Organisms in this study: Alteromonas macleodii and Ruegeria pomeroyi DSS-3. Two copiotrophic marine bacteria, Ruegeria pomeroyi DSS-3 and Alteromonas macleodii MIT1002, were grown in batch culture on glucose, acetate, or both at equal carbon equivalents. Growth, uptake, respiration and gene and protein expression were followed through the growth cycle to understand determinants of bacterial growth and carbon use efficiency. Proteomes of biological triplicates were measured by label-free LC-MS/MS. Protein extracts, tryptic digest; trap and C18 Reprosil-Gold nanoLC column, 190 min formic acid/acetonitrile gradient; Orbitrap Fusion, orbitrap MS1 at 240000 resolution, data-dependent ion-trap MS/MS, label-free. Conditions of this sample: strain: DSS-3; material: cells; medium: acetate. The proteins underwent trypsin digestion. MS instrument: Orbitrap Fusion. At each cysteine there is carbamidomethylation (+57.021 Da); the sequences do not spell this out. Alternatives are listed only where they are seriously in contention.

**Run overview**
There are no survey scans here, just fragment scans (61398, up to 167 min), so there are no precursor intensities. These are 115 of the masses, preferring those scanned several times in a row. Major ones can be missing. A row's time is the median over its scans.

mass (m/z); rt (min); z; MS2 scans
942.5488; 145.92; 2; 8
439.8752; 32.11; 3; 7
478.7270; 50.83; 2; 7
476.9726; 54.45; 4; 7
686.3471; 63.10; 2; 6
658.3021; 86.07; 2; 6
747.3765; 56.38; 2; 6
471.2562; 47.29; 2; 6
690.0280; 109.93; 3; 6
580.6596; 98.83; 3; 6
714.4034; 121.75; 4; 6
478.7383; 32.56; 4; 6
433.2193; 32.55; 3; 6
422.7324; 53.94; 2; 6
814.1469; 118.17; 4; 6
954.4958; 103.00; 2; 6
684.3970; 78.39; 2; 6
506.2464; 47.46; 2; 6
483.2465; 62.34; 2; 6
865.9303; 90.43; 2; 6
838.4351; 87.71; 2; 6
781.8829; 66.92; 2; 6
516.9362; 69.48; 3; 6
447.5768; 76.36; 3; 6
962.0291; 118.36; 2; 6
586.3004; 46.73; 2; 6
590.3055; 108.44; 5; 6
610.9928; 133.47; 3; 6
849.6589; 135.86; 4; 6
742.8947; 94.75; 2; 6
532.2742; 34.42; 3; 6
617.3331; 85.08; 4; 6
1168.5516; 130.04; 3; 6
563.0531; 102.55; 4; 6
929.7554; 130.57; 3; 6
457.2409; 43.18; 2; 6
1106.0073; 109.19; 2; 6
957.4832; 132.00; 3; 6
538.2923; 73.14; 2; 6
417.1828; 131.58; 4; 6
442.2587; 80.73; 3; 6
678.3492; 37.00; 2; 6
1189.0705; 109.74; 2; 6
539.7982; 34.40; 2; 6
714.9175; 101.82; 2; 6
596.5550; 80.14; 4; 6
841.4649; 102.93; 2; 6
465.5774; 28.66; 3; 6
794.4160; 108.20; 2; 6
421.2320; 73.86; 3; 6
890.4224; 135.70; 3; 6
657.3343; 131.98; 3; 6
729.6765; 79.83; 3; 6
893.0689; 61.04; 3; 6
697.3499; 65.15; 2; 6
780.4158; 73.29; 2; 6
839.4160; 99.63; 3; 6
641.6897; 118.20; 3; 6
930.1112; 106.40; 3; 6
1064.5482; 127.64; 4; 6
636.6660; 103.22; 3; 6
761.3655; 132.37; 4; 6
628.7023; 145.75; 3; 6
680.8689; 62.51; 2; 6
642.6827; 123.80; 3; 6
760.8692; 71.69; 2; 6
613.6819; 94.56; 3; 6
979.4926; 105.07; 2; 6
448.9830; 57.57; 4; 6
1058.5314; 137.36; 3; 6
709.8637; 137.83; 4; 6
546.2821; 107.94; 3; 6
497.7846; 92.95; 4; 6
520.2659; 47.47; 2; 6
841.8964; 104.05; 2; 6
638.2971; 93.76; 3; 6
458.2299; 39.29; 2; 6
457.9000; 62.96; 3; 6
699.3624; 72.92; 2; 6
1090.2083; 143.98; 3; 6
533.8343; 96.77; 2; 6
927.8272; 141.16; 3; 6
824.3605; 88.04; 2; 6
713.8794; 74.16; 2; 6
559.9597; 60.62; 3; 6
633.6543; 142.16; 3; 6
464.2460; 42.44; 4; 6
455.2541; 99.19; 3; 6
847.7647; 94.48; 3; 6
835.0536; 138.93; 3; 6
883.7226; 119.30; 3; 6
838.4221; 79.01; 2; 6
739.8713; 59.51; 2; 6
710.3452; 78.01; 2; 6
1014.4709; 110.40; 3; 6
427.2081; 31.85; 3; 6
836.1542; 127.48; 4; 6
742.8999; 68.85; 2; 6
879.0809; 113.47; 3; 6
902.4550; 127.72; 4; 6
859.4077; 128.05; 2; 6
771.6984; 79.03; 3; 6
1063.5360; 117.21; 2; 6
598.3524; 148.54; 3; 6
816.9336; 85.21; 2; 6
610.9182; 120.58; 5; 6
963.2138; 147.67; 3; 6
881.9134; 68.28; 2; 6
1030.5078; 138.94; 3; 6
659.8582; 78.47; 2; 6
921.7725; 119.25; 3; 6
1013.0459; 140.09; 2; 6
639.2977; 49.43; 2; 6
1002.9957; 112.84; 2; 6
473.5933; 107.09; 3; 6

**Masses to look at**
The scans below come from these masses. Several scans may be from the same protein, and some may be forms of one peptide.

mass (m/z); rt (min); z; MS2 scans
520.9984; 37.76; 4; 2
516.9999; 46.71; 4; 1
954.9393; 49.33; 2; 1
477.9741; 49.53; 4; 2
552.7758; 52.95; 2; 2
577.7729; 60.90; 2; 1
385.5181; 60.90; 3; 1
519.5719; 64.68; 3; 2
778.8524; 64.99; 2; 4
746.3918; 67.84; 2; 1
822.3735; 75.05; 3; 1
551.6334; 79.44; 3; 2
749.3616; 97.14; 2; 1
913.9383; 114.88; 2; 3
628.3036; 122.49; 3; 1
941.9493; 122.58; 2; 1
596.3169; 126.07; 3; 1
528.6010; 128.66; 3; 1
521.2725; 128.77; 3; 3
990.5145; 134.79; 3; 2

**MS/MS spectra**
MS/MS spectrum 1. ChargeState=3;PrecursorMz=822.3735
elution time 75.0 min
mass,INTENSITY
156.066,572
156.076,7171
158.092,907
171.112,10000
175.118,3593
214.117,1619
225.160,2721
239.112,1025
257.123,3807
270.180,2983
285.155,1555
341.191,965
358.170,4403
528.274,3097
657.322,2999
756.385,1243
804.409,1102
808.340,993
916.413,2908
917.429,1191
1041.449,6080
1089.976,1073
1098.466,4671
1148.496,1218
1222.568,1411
Identified fragments:
mz,ion
156.076,y1
257.123,y2
358.170,y3
528.274,y5
657.322,y6
756.385,y7
916.413,y8
1041.449,y18^2+
1098.466,y19^2+
171.112,b2
270.180,b3
239.112,y2-H2O
1148.496,y10-H2O
214.117,int(VN)
285.155,int(AVN)
341.191,int(PSR)
Matches:
1. VAVNPSRPCGTCSYCVEGLTTH | 90%

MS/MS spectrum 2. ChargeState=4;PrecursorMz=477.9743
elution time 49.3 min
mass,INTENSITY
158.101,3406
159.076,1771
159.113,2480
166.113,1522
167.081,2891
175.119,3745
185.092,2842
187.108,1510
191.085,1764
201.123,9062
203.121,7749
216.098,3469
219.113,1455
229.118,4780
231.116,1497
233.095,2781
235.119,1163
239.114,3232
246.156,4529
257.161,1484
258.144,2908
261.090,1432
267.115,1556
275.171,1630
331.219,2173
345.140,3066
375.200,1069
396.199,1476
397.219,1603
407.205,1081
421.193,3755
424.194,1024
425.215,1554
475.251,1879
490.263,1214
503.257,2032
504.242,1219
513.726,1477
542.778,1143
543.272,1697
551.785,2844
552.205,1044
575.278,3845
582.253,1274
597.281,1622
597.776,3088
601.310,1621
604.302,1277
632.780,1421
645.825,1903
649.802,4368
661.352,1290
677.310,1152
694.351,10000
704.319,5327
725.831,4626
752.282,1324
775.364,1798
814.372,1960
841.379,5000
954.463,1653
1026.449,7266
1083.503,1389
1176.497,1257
Identified fragments:
mz,ion
275.171,y2
475.251,y4
677.310,y6
814.372,y7
1026.449,y9
513.726,y9^2+
582.253,y10^2+
632.780,y11^2+
725.831,y13^2+
775.364,y14^2+
229.118,b2
257.161,y2-H2O
258.144,y2-NH3
201.123,a2
425.215,int(SVTH)
552.205,int(PDHSD)
Matches:
1. VEMVSVTHPDHSDAEQK | 99%

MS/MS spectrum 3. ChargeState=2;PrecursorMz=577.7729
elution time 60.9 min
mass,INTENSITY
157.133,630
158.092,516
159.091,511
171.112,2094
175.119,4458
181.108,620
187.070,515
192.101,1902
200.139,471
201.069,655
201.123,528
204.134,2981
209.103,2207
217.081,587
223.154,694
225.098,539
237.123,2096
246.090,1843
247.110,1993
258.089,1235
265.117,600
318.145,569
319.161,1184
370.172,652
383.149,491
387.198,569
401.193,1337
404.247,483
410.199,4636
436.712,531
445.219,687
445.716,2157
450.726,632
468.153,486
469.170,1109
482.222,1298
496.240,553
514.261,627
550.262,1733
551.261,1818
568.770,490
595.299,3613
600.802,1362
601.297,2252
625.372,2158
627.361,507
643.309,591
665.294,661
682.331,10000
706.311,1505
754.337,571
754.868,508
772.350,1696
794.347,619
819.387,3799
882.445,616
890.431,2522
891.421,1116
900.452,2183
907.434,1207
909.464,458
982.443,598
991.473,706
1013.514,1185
Identified fragments:
mz,ion
175.119,y1
595.299,y4
682.331,y5
819.387,y6
410.199,y6^2+
890.431,y7
445.716,y7^2+
991.473,y8
496.240,y8^2+
265.117,b2
158.092,y1-NH3
401.193,y6-H2O^2+
436.712,y7-H2O^2+
247.110,b2-H2O
318.145,b3-H2O
237.123,a2
568.770,p-H2O^2+
181.108,int(AH-CO)
201.123,int(SL)
209.103,int(AH)
225.098,int(HS)
Matches:
1. YTAHSLCFR | 99%

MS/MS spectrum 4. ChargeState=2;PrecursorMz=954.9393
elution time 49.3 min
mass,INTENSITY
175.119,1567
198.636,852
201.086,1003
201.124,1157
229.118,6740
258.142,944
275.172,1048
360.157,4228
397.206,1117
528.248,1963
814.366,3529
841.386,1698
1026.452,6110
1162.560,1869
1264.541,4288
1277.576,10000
The same neutral mass as scan 2, in a different charge state and at about the same time. Recurring here: scan 2's b2, y2, y7 and y9.
Identified fragments:
mz,ion
275.172,y2
814.366,y7
1026.452,y9
1264.541,y11
229.118,b2
360.157,b3
258.142,y2-NH3
528.248,b5-H2O
201.124,a2
201.086,int(AE)
Matches:
1. VEMVSVTHPDHSDAEQK | 90%

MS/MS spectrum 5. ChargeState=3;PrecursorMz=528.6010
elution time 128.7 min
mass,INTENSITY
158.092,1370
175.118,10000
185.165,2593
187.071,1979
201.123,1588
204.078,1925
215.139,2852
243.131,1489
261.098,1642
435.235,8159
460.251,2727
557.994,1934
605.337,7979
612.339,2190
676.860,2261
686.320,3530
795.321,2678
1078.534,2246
Identified fragments:
mz,ion
175.118,y1
435.235,y3
605.337,y5
612.339,y11^2+
676.860,y12^2+
158.092,y1-NH3
204.078,a2
187.071,int(EG)
Matches:
1. CAEGILEALGIPYR + a sodium ion in place of a proton (+21.982 Da) (site open) | 40%

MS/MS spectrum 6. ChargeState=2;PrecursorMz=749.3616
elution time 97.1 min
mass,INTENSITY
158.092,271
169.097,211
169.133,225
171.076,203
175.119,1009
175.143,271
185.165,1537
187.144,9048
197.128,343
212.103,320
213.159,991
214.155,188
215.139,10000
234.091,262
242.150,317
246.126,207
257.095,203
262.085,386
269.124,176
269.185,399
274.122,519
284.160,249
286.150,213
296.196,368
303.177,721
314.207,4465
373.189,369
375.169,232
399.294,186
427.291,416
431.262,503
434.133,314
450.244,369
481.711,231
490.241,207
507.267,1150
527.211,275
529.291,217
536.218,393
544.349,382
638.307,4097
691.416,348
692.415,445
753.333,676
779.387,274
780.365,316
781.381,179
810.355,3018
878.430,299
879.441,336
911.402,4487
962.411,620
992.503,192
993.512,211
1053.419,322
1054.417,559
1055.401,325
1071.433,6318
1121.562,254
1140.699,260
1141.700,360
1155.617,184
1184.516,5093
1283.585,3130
Identified fragments:
mz,ion
175.119,y1
303.177,y3
450.244,y4
507.267,y5
638.307,y6
753.333,y7
810.355,y8
911.402,y9
1071.433,y10
536.218,y10^2+
1184.516,y11
1283.585,y12
215.139,b2
314.207,b3
427.291,b4
158.092,y1-NH3
286.150,y3-NH3
490.241,y5-NH3
1053.419,y10-H2O
527.211,y10-H2O^2+
197.128,b2-H2O
296.196,b3-H2O
187.144,a2
399.294,a4
185.165,int(IV-CO)
213.159,int(IV)
234.091,int(CT-CO)
246.126,int(LC-CO)
262.085,int(CT)
274.122,int(LC)
373.189,int(VLC)
375.169,int(LCT)
434.133,int(CTGD)
Matches:
1. TIVLCTGDMGFGAR | 99%

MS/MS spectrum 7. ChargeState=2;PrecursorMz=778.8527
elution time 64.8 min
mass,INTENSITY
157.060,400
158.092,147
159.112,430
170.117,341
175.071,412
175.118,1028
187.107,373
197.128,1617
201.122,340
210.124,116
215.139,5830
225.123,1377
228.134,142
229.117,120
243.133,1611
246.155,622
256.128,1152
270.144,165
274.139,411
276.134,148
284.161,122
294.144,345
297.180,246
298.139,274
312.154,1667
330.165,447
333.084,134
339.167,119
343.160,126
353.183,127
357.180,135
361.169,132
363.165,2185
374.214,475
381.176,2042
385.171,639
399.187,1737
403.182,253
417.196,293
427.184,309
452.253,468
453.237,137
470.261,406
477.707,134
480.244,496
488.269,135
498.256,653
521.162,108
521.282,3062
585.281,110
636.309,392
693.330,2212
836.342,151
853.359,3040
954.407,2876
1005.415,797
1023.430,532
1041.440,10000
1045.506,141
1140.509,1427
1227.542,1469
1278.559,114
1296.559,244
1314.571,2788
Identified fragments:
mz,ion
175.118,y1
246.155,y2
374.214,y3
521.282,y4
636.309,y5
693.330,y6
853.359,y7
427.184,y7^2+
954.407,y8
477.707,y8^2+
1041.440,y9
1140.509,y10
1227.542,y11
1314.571,y12
243.133,b2
330.165,b3
417.196,b4
158.092,y1-NH3
836.342,y7-NH3
1023.430,y9-H2O
1296.559,y12-H2O
225.123,b2-H2O
312.154,b3-H2O
399.187,b4-H2O
498.256,b5-H2O
585.281,b6-H2O
215.139,a2
157.060,int(SS-H2O)
159.112,int(SV-CO)
175.071,int(SS)
187.107,int(SV)
201.122,int(IS)
256.128,int(SSV-H2O)
274.139,int(SSV)
276.134,int(FQ)
333.084,int(CGD)
361.169,int(SSVS)
Matches:
1. EISSVSTCGDFQAR | 99%

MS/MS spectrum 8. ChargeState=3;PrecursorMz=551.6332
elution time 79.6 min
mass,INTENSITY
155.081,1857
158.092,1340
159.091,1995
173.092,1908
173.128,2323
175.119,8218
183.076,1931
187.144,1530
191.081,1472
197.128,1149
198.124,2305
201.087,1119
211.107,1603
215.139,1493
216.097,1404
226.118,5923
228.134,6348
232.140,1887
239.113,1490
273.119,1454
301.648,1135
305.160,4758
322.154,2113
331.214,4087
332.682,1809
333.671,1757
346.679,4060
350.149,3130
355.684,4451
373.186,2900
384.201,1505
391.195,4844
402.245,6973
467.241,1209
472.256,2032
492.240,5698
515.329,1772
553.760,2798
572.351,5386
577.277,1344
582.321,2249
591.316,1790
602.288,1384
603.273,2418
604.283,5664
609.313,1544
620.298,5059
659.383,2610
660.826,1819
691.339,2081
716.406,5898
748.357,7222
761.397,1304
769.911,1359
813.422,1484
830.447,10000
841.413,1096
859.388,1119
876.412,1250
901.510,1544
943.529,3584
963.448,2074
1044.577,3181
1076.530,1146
Identified fragments:
mz,ion
175.119,y1
232.140,y2
402.245,y4
515.329,y5
572.351,y6
659.383,y7
716.406,y8
830.447,y9
943.529,y10
1044.577,y11
591.316,y12^2+
226.118,b2
373.186,b3
472.256,b4
609.313,b5
305.160,b5^2+
355.684,b6^2+
158.092,y1-NH3
813.422,y9-NH3
582.321,y12-H2O^2+
769.911,y15-NH3^2+
346.679,b6-H2O^2+
198.124,a2
187.144,int(TL-CO)
197.128,int(TL-H2O)
215.139,int(TL)
228.134,int(LN)
239.113,int(HT)
384.201,int(FVH)
Matches:
1. PQFVHTLNGSGLAVGR | 99%

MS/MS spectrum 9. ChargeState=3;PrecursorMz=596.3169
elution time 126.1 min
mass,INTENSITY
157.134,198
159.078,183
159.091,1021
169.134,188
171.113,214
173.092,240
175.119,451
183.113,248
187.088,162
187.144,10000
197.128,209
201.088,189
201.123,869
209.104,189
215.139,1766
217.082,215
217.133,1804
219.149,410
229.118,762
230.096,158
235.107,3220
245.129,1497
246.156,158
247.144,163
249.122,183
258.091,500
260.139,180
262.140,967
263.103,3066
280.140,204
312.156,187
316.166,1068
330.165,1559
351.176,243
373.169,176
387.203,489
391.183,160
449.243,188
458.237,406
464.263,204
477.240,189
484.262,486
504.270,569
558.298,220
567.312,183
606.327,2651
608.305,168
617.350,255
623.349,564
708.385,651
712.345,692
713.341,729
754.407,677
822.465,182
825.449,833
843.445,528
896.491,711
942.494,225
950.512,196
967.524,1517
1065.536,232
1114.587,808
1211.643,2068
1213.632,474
Identified fragments:
mz,ion
262.140,y2
391.183,y3
504.270,y4
617.350,y5
754.407,y6
825.449,y7
896.491,y8
967.524,y9
484.262,y9^2+
1114.587,y10
1211.643,y11
606.327,y11^2+
843.445,y15^2+
215.139,b2
330.165,b3
477.240,b4
373.169,y3-H2O
187.088,y3-H2O^2+
197.128,b2-H2O
312.156,b3-H2O
558.298,b5-H2O
187.144,a2
449.243,a4
201.123,int(LD-CO)
209.104,int(AH)
217.133,int(PF-CO)
219.149,int(FV-CO)
229.118,int(LD)
235.107,int(DF-CO)
245.129,int(PF)
247.144,int(FV)
263.103,int(DF)
280.140,int(AAH)
316.166,int(PFA)
351.176,int(AAAH)
387.203,int(PFAA)
458.237,int(PFAAA)
Matches:
1. TLDFVPFAAAHILEDK | 99%

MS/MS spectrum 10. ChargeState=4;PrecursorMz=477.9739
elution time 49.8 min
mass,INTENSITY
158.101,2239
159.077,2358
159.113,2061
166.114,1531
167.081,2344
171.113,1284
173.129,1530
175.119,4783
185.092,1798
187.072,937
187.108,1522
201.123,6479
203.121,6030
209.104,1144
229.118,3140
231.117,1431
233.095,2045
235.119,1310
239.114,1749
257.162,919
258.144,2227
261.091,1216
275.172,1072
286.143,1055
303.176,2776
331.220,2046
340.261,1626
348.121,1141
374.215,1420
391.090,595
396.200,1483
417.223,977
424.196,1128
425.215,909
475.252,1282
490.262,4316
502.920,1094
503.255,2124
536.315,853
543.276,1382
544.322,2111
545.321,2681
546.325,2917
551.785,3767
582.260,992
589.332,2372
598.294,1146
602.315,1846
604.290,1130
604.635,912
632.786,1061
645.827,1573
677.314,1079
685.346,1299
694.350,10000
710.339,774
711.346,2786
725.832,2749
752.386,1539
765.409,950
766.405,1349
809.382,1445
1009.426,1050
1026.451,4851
The same precursor as scan 2. The peaks in common include that scan's b2, y2, y4, y6, y9, y10^2+, y11^2+ and y13^2+.
Identified fragments:
mz,ion
275.172,y2
475.252,y4
677.314,y6
1026.451,y9
582.260,y10^2+
632.786,y11^2+
725.832,y13^2+
229.118,b2
257.162,y2-H2O
258.144,y2-NH3
1009.426,y9-NH3
201.123,a2
425.215,int(SVTH)
Matches:
1. VEMVSVTHPDHSDAEQK | 99%

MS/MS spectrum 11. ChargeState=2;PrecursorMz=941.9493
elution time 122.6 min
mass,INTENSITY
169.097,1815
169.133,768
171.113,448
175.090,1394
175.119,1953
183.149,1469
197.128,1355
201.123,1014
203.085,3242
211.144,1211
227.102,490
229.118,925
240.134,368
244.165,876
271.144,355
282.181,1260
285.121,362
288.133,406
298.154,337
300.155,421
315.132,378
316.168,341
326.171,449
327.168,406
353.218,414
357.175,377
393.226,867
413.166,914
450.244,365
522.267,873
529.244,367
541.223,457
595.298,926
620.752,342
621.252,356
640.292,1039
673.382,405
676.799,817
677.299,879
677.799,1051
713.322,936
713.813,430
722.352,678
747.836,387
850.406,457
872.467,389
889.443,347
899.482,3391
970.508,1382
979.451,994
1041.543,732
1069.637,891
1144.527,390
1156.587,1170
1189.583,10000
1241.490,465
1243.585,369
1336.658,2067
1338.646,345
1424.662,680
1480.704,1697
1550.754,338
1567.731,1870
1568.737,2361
Identified fragments:
mz,ion
175.119,y1
393.226,y3
522.267,y4
722.352,y6
850.406,y7
979.451,y8
1189.583,y10
595.298,y10^2+
1336.658,y11
1480.704,y13
1567.731,y14
203.085,b2
316.168,b3
298.154,b3-H2O
529.244,b6-H2O
1144.527,b11-NH3
175.090,a2
183.149,int(PL-CO)
201.123,int(IS)
211.144,int(PL)
1568.737,y14 M+1
Matches:
1. AMISGSFPLEQAEEAFR | 99%

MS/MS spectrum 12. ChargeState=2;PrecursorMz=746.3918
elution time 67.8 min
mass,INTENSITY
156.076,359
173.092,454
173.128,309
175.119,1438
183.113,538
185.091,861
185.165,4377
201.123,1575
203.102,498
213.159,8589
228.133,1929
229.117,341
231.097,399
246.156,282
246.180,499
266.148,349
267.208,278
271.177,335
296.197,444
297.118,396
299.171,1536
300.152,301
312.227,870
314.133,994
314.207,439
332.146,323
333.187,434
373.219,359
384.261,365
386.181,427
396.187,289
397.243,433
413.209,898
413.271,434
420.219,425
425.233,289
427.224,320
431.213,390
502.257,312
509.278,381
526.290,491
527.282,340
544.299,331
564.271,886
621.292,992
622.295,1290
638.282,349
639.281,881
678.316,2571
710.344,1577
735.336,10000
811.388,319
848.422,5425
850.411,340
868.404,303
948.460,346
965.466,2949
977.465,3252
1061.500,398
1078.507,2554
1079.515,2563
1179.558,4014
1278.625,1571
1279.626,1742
Identified fragments:
mz,ion
175.119,y1
246.156,y2
333.187,y3
420.219,y4
564.271,y6
621.292,y7
678.316,y8
735.336,y9
848.422,y10
977.465,y11
1078.507,y12
1179.558,y13
1278.625,y14
213.159,b2
312.227,b3
413.271,b4
185.165,a2
173.128,int(VT-CO)
183.113,int(VT-H2O)
185.091,int(TT-H2O)
201.123,int(VT)
203.102,int(TT)
228.133,int(LGG)
231.097,int(TE)
296.197,int(LVT-H2O)
300.152,int(ELG)
314.133,int(TTE-H2O)
314.207,int(LVT)
332.146,int(TTE)
431.213,int(VTTE)
622.295,y7 M+1
1079.515,y12 M+1
1279.626,y14 M+1
Matches:
1. VLVTTELGGGGSSSAR via the M+1 peak | 99%

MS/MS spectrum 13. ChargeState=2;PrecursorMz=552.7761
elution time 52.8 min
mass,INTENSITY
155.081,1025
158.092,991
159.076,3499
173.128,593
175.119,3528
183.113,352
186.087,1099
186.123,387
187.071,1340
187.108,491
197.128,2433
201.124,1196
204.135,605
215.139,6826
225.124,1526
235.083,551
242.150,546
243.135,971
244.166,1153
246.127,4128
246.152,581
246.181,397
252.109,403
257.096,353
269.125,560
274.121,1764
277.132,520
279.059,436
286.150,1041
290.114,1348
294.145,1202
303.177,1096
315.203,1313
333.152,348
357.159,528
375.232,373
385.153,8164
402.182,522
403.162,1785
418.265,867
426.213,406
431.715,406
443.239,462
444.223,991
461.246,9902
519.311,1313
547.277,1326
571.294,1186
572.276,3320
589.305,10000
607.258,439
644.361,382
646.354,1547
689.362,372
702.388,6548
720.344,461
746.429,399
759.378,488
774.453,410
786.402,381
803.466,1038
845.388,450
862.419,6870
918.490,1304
Identified fragments:
mz,ion
175.119,y1
303.177,y2
461.246,y4
589.305,y5
702.388,y6
862.419,y7
431.715,y7^2+
243.135,b2
403.162,b3
158.092,y1-NH3
286.150,y2-NH3
443.239,y4-H2O
444.223,y4-NH3
571.294,y5-H2O
572.276,y5-NH3
845.388,y7-NH3
225.124,b2-H2O
385.153,b3-H2O
215.139,a2
159.076,int(GT)
186.087,int(QG)
242.150,int(LQ)
246.127,int(LC-CO)
274.121,int(LC)
402.182,int(CLQ)
Matches:
1. ELCLQGTQR | 99%

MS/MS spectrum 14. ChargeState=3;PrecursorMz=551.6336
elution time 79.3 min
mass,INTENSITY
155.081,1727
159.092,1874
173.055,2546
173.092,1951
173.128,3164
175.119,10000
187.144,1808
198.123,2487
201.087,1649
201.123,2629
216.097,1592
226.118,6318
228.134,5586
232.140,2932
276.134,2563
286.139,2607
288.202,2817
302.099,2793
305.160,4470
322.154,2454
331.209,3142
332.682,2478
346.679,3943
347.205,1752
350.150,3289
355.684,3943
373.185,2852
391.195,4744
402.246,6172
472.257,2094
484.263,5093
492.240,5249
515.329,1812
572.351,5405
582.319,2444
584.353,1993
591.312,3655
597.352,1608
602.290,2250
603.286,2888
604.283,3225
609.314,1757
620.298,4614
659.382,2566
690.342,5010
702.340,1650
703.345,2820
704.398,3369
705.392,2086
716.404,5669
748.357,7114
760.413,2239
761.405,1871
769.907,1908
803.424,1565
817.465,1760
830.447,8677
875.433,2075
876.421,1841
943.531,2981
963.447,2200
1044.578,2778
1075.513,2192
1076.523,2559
Same precursor as scan 8 and at about the same time. Shared peaks include that scan's y4, y5, y6, y7, y8, y9, y10 and y11.
Identified fragments:
mz,ion
175.119,y1
232.140,y2
331.209,y3
402.246,y4
515.329,y5
572.351,y6
659.382,y7
716.404,y8
830.447,y9
943.531,y10
1044.578,y11
226.118,b2
373.185,b3
472.257,b4
609.314,b5
305.160,b5^2+
355.684,b6^2+
582.319,y12-H2O^2+
705.392,y14-H2O^2+
769.907,y15-NH3^2+
346.679,b6-H2O^2+
198.123,a2
228.134,int(LN)
276.134,int(QF)
Matches:
1. PQFVHTLNGSGLAVGR | 99%

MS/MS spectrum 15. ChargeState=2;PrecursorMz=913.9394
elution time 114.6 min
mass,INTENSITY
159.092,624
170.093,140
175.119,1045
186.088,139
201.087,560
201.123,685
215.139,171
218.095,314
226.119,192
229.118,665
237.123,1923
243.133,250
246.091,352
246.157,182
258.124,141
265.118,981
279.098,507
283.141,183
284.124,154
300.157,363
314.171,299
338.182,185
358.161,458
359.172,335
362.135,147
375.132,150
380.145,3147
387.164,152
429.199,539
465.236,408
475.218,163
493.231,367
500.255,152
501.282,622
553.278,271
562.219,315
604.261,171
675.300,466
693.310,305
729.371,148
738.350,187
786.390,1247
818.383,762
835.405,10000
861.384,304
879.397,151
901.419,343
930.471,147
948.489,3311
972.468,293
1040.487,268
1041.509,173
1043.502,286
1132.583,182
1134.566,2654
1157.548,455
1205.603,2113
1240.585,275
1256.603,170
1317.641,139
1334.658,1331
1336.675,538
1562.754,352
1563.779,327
Identified fragments:
mz,ion
175.119,y1
338.182,y2
553.278,y4
738.350,y6
835.405,y7
948.489,y8
1134.566,y9
1205.603,y10
1334.658,y11
1562.754,y13
265.118,b2
380.145,b3
493.231,b4
693.310,b6
879.397,b7
818.383,y7-NH3
930.471,y8-H2O
362.135,b3-H2O
475.218,b4-H2O
604.261,b5-H2O
675.300,b6-H2O
861.384,b7-H2O
1256.603,b11-H2O
237.123,a2
465.236,a4
186.088,int(GQ)
201.087,int(EA)
201.123,int(DI-CO)
215.139,int(IE-CO)
229.118,int(DI)
243.133,int(IE)
258.124,int(AW)
279.098,int(YD)
283.141,int(PGQ)
314.171,int(IEA)
358.161,int(DIE)
387.164,int(EAW)
429.199,int(DIEA)
159.092,W immonium
Matches:
1. TYDIEAWLPGQNTYR | 99%

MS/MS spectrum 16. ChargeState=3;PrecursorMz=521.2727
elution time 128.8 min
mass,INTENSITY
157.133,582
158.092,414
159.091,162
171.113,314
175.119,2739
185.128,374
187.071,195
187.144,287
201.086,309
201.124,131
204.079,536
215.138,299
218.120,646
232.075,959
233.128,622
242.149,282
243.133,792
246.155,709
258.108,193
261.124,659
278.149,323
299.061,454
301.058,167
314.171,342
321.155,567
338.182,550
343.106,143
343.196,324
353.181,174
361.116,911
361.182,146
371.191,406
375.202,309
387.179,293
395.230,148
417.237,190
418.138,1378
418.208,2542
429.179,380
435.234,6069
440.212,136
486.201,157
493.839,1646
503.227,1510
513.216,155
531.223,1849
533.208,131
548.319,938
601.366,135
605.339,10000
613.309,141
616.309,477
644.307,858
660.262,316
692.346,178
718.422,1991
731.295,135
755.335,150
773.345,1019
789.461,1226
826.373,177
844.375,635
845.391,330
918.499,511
Identified fragments:
mz,ion
175.119,y1
338.182,y2
435.234,y3
218.120,y3^2+
548.319,y4
605.339,y5
718.422,y6
789.461,y7
395.230,y7^2+
918.499,y8
232.075,b2
361.116,b3
418.138,b4
531.223,b5
644.307,b6
773.345,b7
158.092,y1-NH3
321.155,y2-NH3
418.208,y3-NH3
343.106,b3-H2O
513.216,b5-H2O
755.335,b7-H2O
826.373,b8-H2O
204.079,a2
503.227,a5
616.309,a6
157.133,int(AL-CO)
171.113,int(GI)
185.128,int(AL)
187.071,int(EG)
201.086,int(AE)
215.138,int(LE-CO)
233.128,int(PY-CO)
242.149,int(ALG)
243.133,int(LE)
258.108,int(AEG)
261.124,int(PY)
314.171,int(LEA)
371.191,int(AEGI)
Matches:
1. CAEGILEALGIPYR | 99%

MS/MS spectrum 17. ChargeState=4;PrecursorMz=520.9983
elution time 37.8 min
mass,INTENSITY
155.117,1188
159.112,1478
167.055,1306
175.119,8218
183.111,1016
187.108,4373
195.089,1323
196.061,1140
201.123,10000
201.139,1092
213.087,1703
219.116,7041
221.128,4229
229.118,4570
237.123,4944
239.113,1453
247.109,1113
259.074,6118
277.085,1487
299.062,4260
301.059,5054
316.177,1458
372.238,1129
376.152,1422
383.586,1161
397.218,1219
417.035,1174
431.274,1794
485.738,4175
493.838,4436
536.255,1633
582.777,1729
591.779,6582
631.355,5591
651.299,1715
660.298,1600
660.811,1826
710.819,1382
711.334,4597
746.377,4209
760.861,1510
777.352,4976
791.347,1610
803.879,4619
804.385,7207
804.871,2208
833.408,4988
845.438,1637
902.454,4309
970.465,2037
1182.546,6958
Identified fragments:
mz,ion
175.119,y1
431.274,y3
631.355,y5
316.177,y5^2+
746.377,y6
833.408,y7
970.465,y8
485.738,y8^2+
1182.546,y10
591.779,y10^2+
660.298,y11^2+
803.879,y14^2+
536.255,y14^3+
229.118,b2
376.152,b3
582.777,y10-H2O^2+
651.299,y11-H2O^2+
201.123,a2
159.112,int(VS-CO)
187.108,int(VS)
213.087,int(PD)
219.116,int(M(+15.99)V-CO)
239.113,int(TH)
247.109,int(M(+15.99)V)
259.074,int(EM(+15.99)-H2O)
277.085,int(EM(+15.99))
804.385,y14^2+ M+1
Matches:
1. VEM(+15.99)VSVTHPDHSDAEQKR | 99%

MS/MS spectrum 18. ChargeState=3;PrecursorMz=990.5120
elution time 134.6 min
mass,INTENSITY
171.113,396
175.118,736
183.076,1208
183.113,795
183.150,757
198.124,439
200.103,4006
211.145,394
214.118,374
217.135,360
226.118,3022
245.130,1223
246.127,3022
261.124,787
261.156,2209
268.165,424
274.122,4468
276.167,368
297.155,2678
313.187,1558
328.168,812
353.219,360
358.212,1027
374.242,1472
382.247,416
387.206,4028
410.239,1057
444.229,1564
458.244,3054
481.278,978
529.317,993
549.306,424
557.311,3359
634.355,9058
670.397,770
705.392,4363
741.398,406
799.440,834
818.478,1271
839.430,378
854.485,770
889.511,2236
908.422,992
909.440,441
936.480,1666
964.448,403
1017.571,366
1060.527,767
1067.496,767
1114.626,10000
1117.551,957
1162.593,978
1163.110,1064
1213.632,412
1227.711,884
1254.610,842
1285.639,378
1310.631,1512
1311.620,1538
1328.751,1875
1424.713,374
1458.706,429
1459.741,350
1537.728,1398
Identified fragments:
mz,ion
261.156,y3
374.242,y4
634.355,y6
705.392,y7
818.478,y8
889.511,y9
1017.571,y10
1114.626,y11
1227.711,y12
1328.751,y13
274.122,b2
387.206,b3
458.244,b4
557.311,b5
670.397,b6
799.440,b7
549.306,y11-NH3^2+
246.127,a2
529.317,a5
171.113,int(AV)
183.150,int(LP-CO)
198.124,int(PQ-CO)
200.103,int(QA)
211.145,int(LP)
226.118,int(PQ)
261.124,int(PY)
297.155,int(PQA)
313.187,int(QAL)
353.219,int(ALAP)
410.239,int(LPQA)
481.278,int(PQALA)
Matches:
1. CLIAVLENGQNADGSVTLPQALAPYLGGK | 90%

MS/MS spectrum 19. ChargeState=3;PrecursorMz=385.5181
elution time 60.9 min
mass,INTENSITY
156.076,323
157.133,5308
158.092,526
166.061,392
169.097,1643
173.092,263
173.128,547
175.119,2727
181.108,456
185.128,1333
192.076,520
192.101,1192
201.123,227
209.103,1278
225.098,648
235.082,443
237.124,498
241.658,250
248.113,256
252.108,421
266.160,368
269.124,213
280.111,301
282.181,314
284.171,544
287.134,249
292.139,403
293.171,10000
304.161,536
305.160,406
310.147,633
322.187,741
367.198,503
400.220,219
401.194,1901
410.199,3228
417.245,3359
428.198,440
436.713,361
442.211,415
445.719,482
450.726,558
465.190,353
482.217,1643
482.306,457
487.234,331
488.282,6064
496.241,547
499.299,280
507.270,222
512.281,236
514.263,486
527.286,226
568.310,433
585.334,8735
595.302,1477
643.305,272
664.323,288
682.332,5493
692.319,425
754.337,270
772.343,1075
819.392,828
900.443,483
The same neutral mass as scan 3, at another charge and at about the same time. Shared peaks include scan 3's y1, y4, y5, y6, y6^2+, y7^2+ and y8^2+.
Identified fragments:
mz,ion
175.119,y1
322.187,y2
482.217,y3
595.302,y4
682.332,y5
819.392,y6
410.199,y6^2+
445.719,y7^2+
496.241,y8^2+
158.092,y1-NH3
305.160,y2-NH3
465.190,y3-NH3
664.323,y5-H2O
401.194,y6-H2O^2+
436.713,y7-H2O^2+
487.234,y8-H2O^2+
237.124,a2
Matches:
1. YTAHSLCFR | 99%
Apparently also in the isolation window: AALKEEFGYK, charge 3, m/z 385.87; its peaks: y3 367.198, y4 514.263, y5 643.305, y7 900.443

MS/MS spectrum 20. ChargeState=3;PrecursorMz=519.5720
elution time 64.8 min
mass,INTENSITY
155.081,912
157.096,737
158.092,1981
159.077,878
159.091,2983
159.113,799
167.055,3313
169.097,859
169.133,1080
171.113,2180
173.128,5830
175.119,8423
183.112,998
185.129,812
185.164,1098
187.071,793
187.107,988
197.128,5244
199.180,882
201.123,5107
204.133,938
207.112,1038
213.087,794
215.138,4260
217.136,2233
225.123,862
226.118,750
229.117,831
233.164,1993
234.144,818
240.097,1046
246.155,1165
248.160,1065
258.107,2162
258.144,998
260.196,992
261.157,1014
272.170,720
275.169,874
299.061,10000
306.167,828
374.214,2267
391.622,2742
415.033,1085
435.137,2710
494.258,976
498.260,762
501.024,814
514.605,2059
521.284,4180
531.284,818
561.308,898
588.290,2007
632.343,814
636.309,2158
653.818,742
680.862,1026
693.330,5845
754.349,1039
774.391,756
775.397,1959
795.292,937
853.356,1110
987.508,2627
Same neutral mass as scan 7, in a different charge state and at about the same time. Shared peaks include that scan's y1, y2, y3, y4, y5, y6 and y7.
Identified fragments:
mz,ion
175.119,y1
246.155,y2
374.214,y3
521.284,y4
636.309,y5
693.330,y6
853.356,y7
158.092,y1-NH3
225.123,b2-H2O
498.260,b5-H2O
215.138,a2
Matches:
1. EISSVSTCGDFQAR | 99%

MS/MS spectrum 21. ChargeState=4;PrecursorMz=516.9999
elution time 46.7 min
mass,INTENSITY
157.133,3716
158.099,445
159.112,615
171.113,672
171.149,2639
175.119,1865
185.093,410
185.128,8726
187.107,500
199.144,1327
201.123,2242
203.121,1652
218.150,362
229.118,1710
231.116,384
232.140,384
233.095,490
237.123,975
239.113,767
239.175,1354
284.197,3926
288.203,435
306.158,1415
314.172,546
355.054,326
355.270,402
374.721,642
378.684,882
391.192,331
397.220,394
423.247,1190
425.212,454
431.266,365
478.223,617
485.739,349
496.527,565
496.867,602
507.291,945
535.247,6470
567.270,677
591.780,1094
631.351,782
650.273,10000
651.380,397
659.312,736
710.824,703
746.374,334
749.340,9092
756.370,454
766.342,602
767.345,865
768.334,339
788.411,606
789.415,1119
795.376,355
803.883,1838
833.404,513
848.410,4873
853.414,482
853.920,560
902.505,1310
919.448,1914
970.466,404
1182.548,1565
Against scan 17, the neutral mass is about 15.99 Da lighter. Shared peaks include scan 17's y1, y5, y7, y8, y8^2+, y10, y10^2+ and y14^2+.
Identified fragments:
mz,ion
175.119,y1
631.351,y5
833.404,y7
970.466,y8
485.739,y8^2+
1182.548,y10
591.780,y10^2+
710.824,y12^2+
803.883,y14^2+
853.414,y15^2+
229.118,b2
746.374,b7
201.123,a2
853.920,y15^2+ M+1
Matches:
1. VEMVSVTHPDHSDAEQKR | 99%
Apparently also in the isolation window: LAVVDGSSER, charge 2, m/z 516.77; its peaks: b2 185.128, b3 284.197, y3 391.192, y4 478.223, y5 535.247, y6 650.273, y7 749.340, y8 848.410, y9 919.448

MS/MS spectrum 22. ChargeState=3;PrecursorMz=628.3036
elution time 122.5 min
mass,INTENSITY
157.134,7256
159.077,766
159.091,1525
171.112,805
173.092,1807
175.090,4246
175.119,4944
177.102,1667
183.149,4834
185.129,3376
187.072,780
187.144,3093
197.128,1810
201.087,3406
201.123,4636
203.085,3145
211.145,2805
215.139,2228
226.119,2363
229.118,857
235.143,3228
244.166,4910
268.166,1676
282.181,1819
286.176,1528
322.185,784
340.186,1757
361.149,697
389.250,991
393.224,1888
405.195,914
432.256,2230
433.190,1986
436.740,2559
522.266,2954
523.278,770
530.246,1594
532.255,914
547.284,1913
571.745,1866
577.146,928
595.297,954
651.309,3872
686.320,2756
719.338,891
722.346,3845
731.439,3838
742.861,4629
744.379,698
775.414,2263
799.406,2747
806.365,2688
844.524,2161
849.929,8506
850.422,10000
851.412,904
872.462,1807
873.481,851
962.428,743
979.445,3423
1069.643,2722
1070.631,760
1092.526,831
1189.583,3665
Same neutral mass as scan 11, in a different charge state and at about the same time. Shared peaks include that scan's b2, y1, y3, y4, y6, y8, y10 and y10^2+.
Identified fragments:
mz,ion
175.119,y1
322.185,y2
393.224,y3
522.266,y4
651.309,y5
722.346,y6
979.445,y8
1092.526,y9
1189.583,y10
595.297,y10^2+
203.085,b2
962.428,y8-NH3
175.090,a2
340.186,int(PLE)
Matches:
1. AMISGSFPLEQAEEAFR | 99%

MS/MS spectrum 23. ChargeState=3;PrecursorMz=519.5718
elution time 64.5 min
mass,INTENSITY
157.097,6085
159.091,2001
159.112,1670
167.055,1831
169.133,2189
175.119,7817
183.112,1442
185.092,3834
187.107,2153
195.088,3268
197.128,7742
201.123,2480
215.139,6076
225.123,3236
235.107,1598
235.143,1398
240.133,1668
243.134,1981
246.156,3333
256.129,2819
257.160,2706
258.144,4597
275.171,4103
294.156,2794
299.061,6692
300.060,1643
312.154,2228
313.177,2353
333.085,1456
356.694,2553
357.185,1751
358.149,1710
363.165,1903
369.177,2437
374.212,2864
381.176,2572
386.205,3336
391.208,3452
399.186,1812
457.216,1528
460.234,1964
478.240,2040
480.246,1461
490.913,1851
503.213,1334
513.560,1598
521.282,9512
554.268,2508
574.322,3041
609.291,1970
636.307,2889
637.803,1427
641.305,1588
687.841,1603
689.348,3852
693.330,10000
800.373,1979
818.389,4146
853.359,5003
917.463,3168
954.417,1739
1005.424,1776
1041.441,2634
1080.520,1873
Same precursor as scan 20 and at about the same time. Shared peaks include that scan's y1, y2, y3, y4, y5, y6 and y7.
Identified fragments:
mz,ion
175.119,y1
246.156,y2
374.212,y3
521.282,y4
636.307,y5
693.330,y6
853.359,y7
954.417,y8
1041.441,y9
243.134,b2
357.185,y3-NH3
225.123,b2-H2O
312.154,b3-H2O
399.186,b4-H2O
215.139,a2
513.560,p-H2O^3+
333.085,int(CGD)
Matches:
1. EISSVSTCGDFQAR | 99%
Apparently also in the isolation window: SPVGHYVEDGIEQK, charge 3, m/z 519.92; its peaks: b2 185.092, y2 275.171, b5 478.240, y5 574.322, b6 641.305, y6 689.348, y7 818.389, y9 1080.520

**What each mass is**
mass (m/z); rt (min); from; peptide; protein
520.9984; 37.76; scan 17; VEM(+15.99)VSVTHPDHSDAEQKR; serS
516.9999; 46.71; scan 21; VEMVSVTHPDHSDAEQKR; serS
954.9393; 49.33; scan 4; VEMVSVTHPDHSDAEQK; serS
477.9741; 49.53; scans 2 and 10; VEMVSVTHPDHSDAEQK; serS
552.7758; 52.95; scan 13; ELCLQGTQR; idnD
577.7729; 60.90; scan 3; YTAHSLCFR; serS
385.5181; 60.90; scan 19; YTAHSLCFR; serS
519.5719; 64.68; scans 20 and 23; EISSVSTCGDFQAR; serS
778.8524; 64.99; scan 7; EISSVSTCGDFQAR; serS
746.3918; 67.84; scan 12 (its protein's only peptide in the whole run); VLVTTELGGGGSSSAR via the M+1 peak; doeB (rests on one peptide)
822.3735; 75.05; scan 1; VAVNPSRPCGTCSYCVEGLTTH; idnD
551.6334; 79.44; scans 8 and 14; PQFVHTLNGSGLAVGR; serS
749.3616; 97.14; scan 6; TIVLCTGDMGFGAR; serS
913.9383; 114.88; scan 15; TYDIEAWLPGQNTYR; serS
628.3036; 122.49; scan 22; AMISGSFPLEQAEEAFR; idnD
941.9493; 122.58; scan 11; AMISGSFPLEQAEEAFR; idnD
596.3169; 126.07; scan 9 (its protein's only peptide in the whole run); TLDFVPFAAAHILEDK; doeB (rests on one peptide)
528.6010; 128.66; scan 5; CAEGILEALGIPYR, carrying a sodium ion in place of a proton (+21.982 Da) at an undetermined site (only a guess); serS, if the peptide is right
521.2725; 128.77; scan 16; CAEGILEALGIPYR; serS
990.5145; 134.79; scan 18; CLIAVLENGQNADGSVTLPQALAPYLGGK; serS

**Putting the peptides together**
- Scans 1, 11, 13 and 22: 3 peptides of L-idonate 5-dehydrogenase (idnD, Q5LQR4). These scans cover residues 86-107, 285-293 and 315-331 of its 349 residues.
- Scans 2, 3, 4, 6, 7, 8, 10, 14, 15, 16, 17, 18, 19, 20, 21 and 23: 9 peptides of Serine--tRNA ligase (serS, Q5LR07). These scans cover residues 254-262, 284-301, 305-332, 334-362 and 376-420 of its 430 residues. Scan 5 may belong here too.
- Scans 9 and 12: 2 peptides of N-acetyl-L-2,4-diaminobutyric acid deacetylase (doeB, Q5LUB5). These scans cover residues 149-164 and 204-219 of its 330 residues.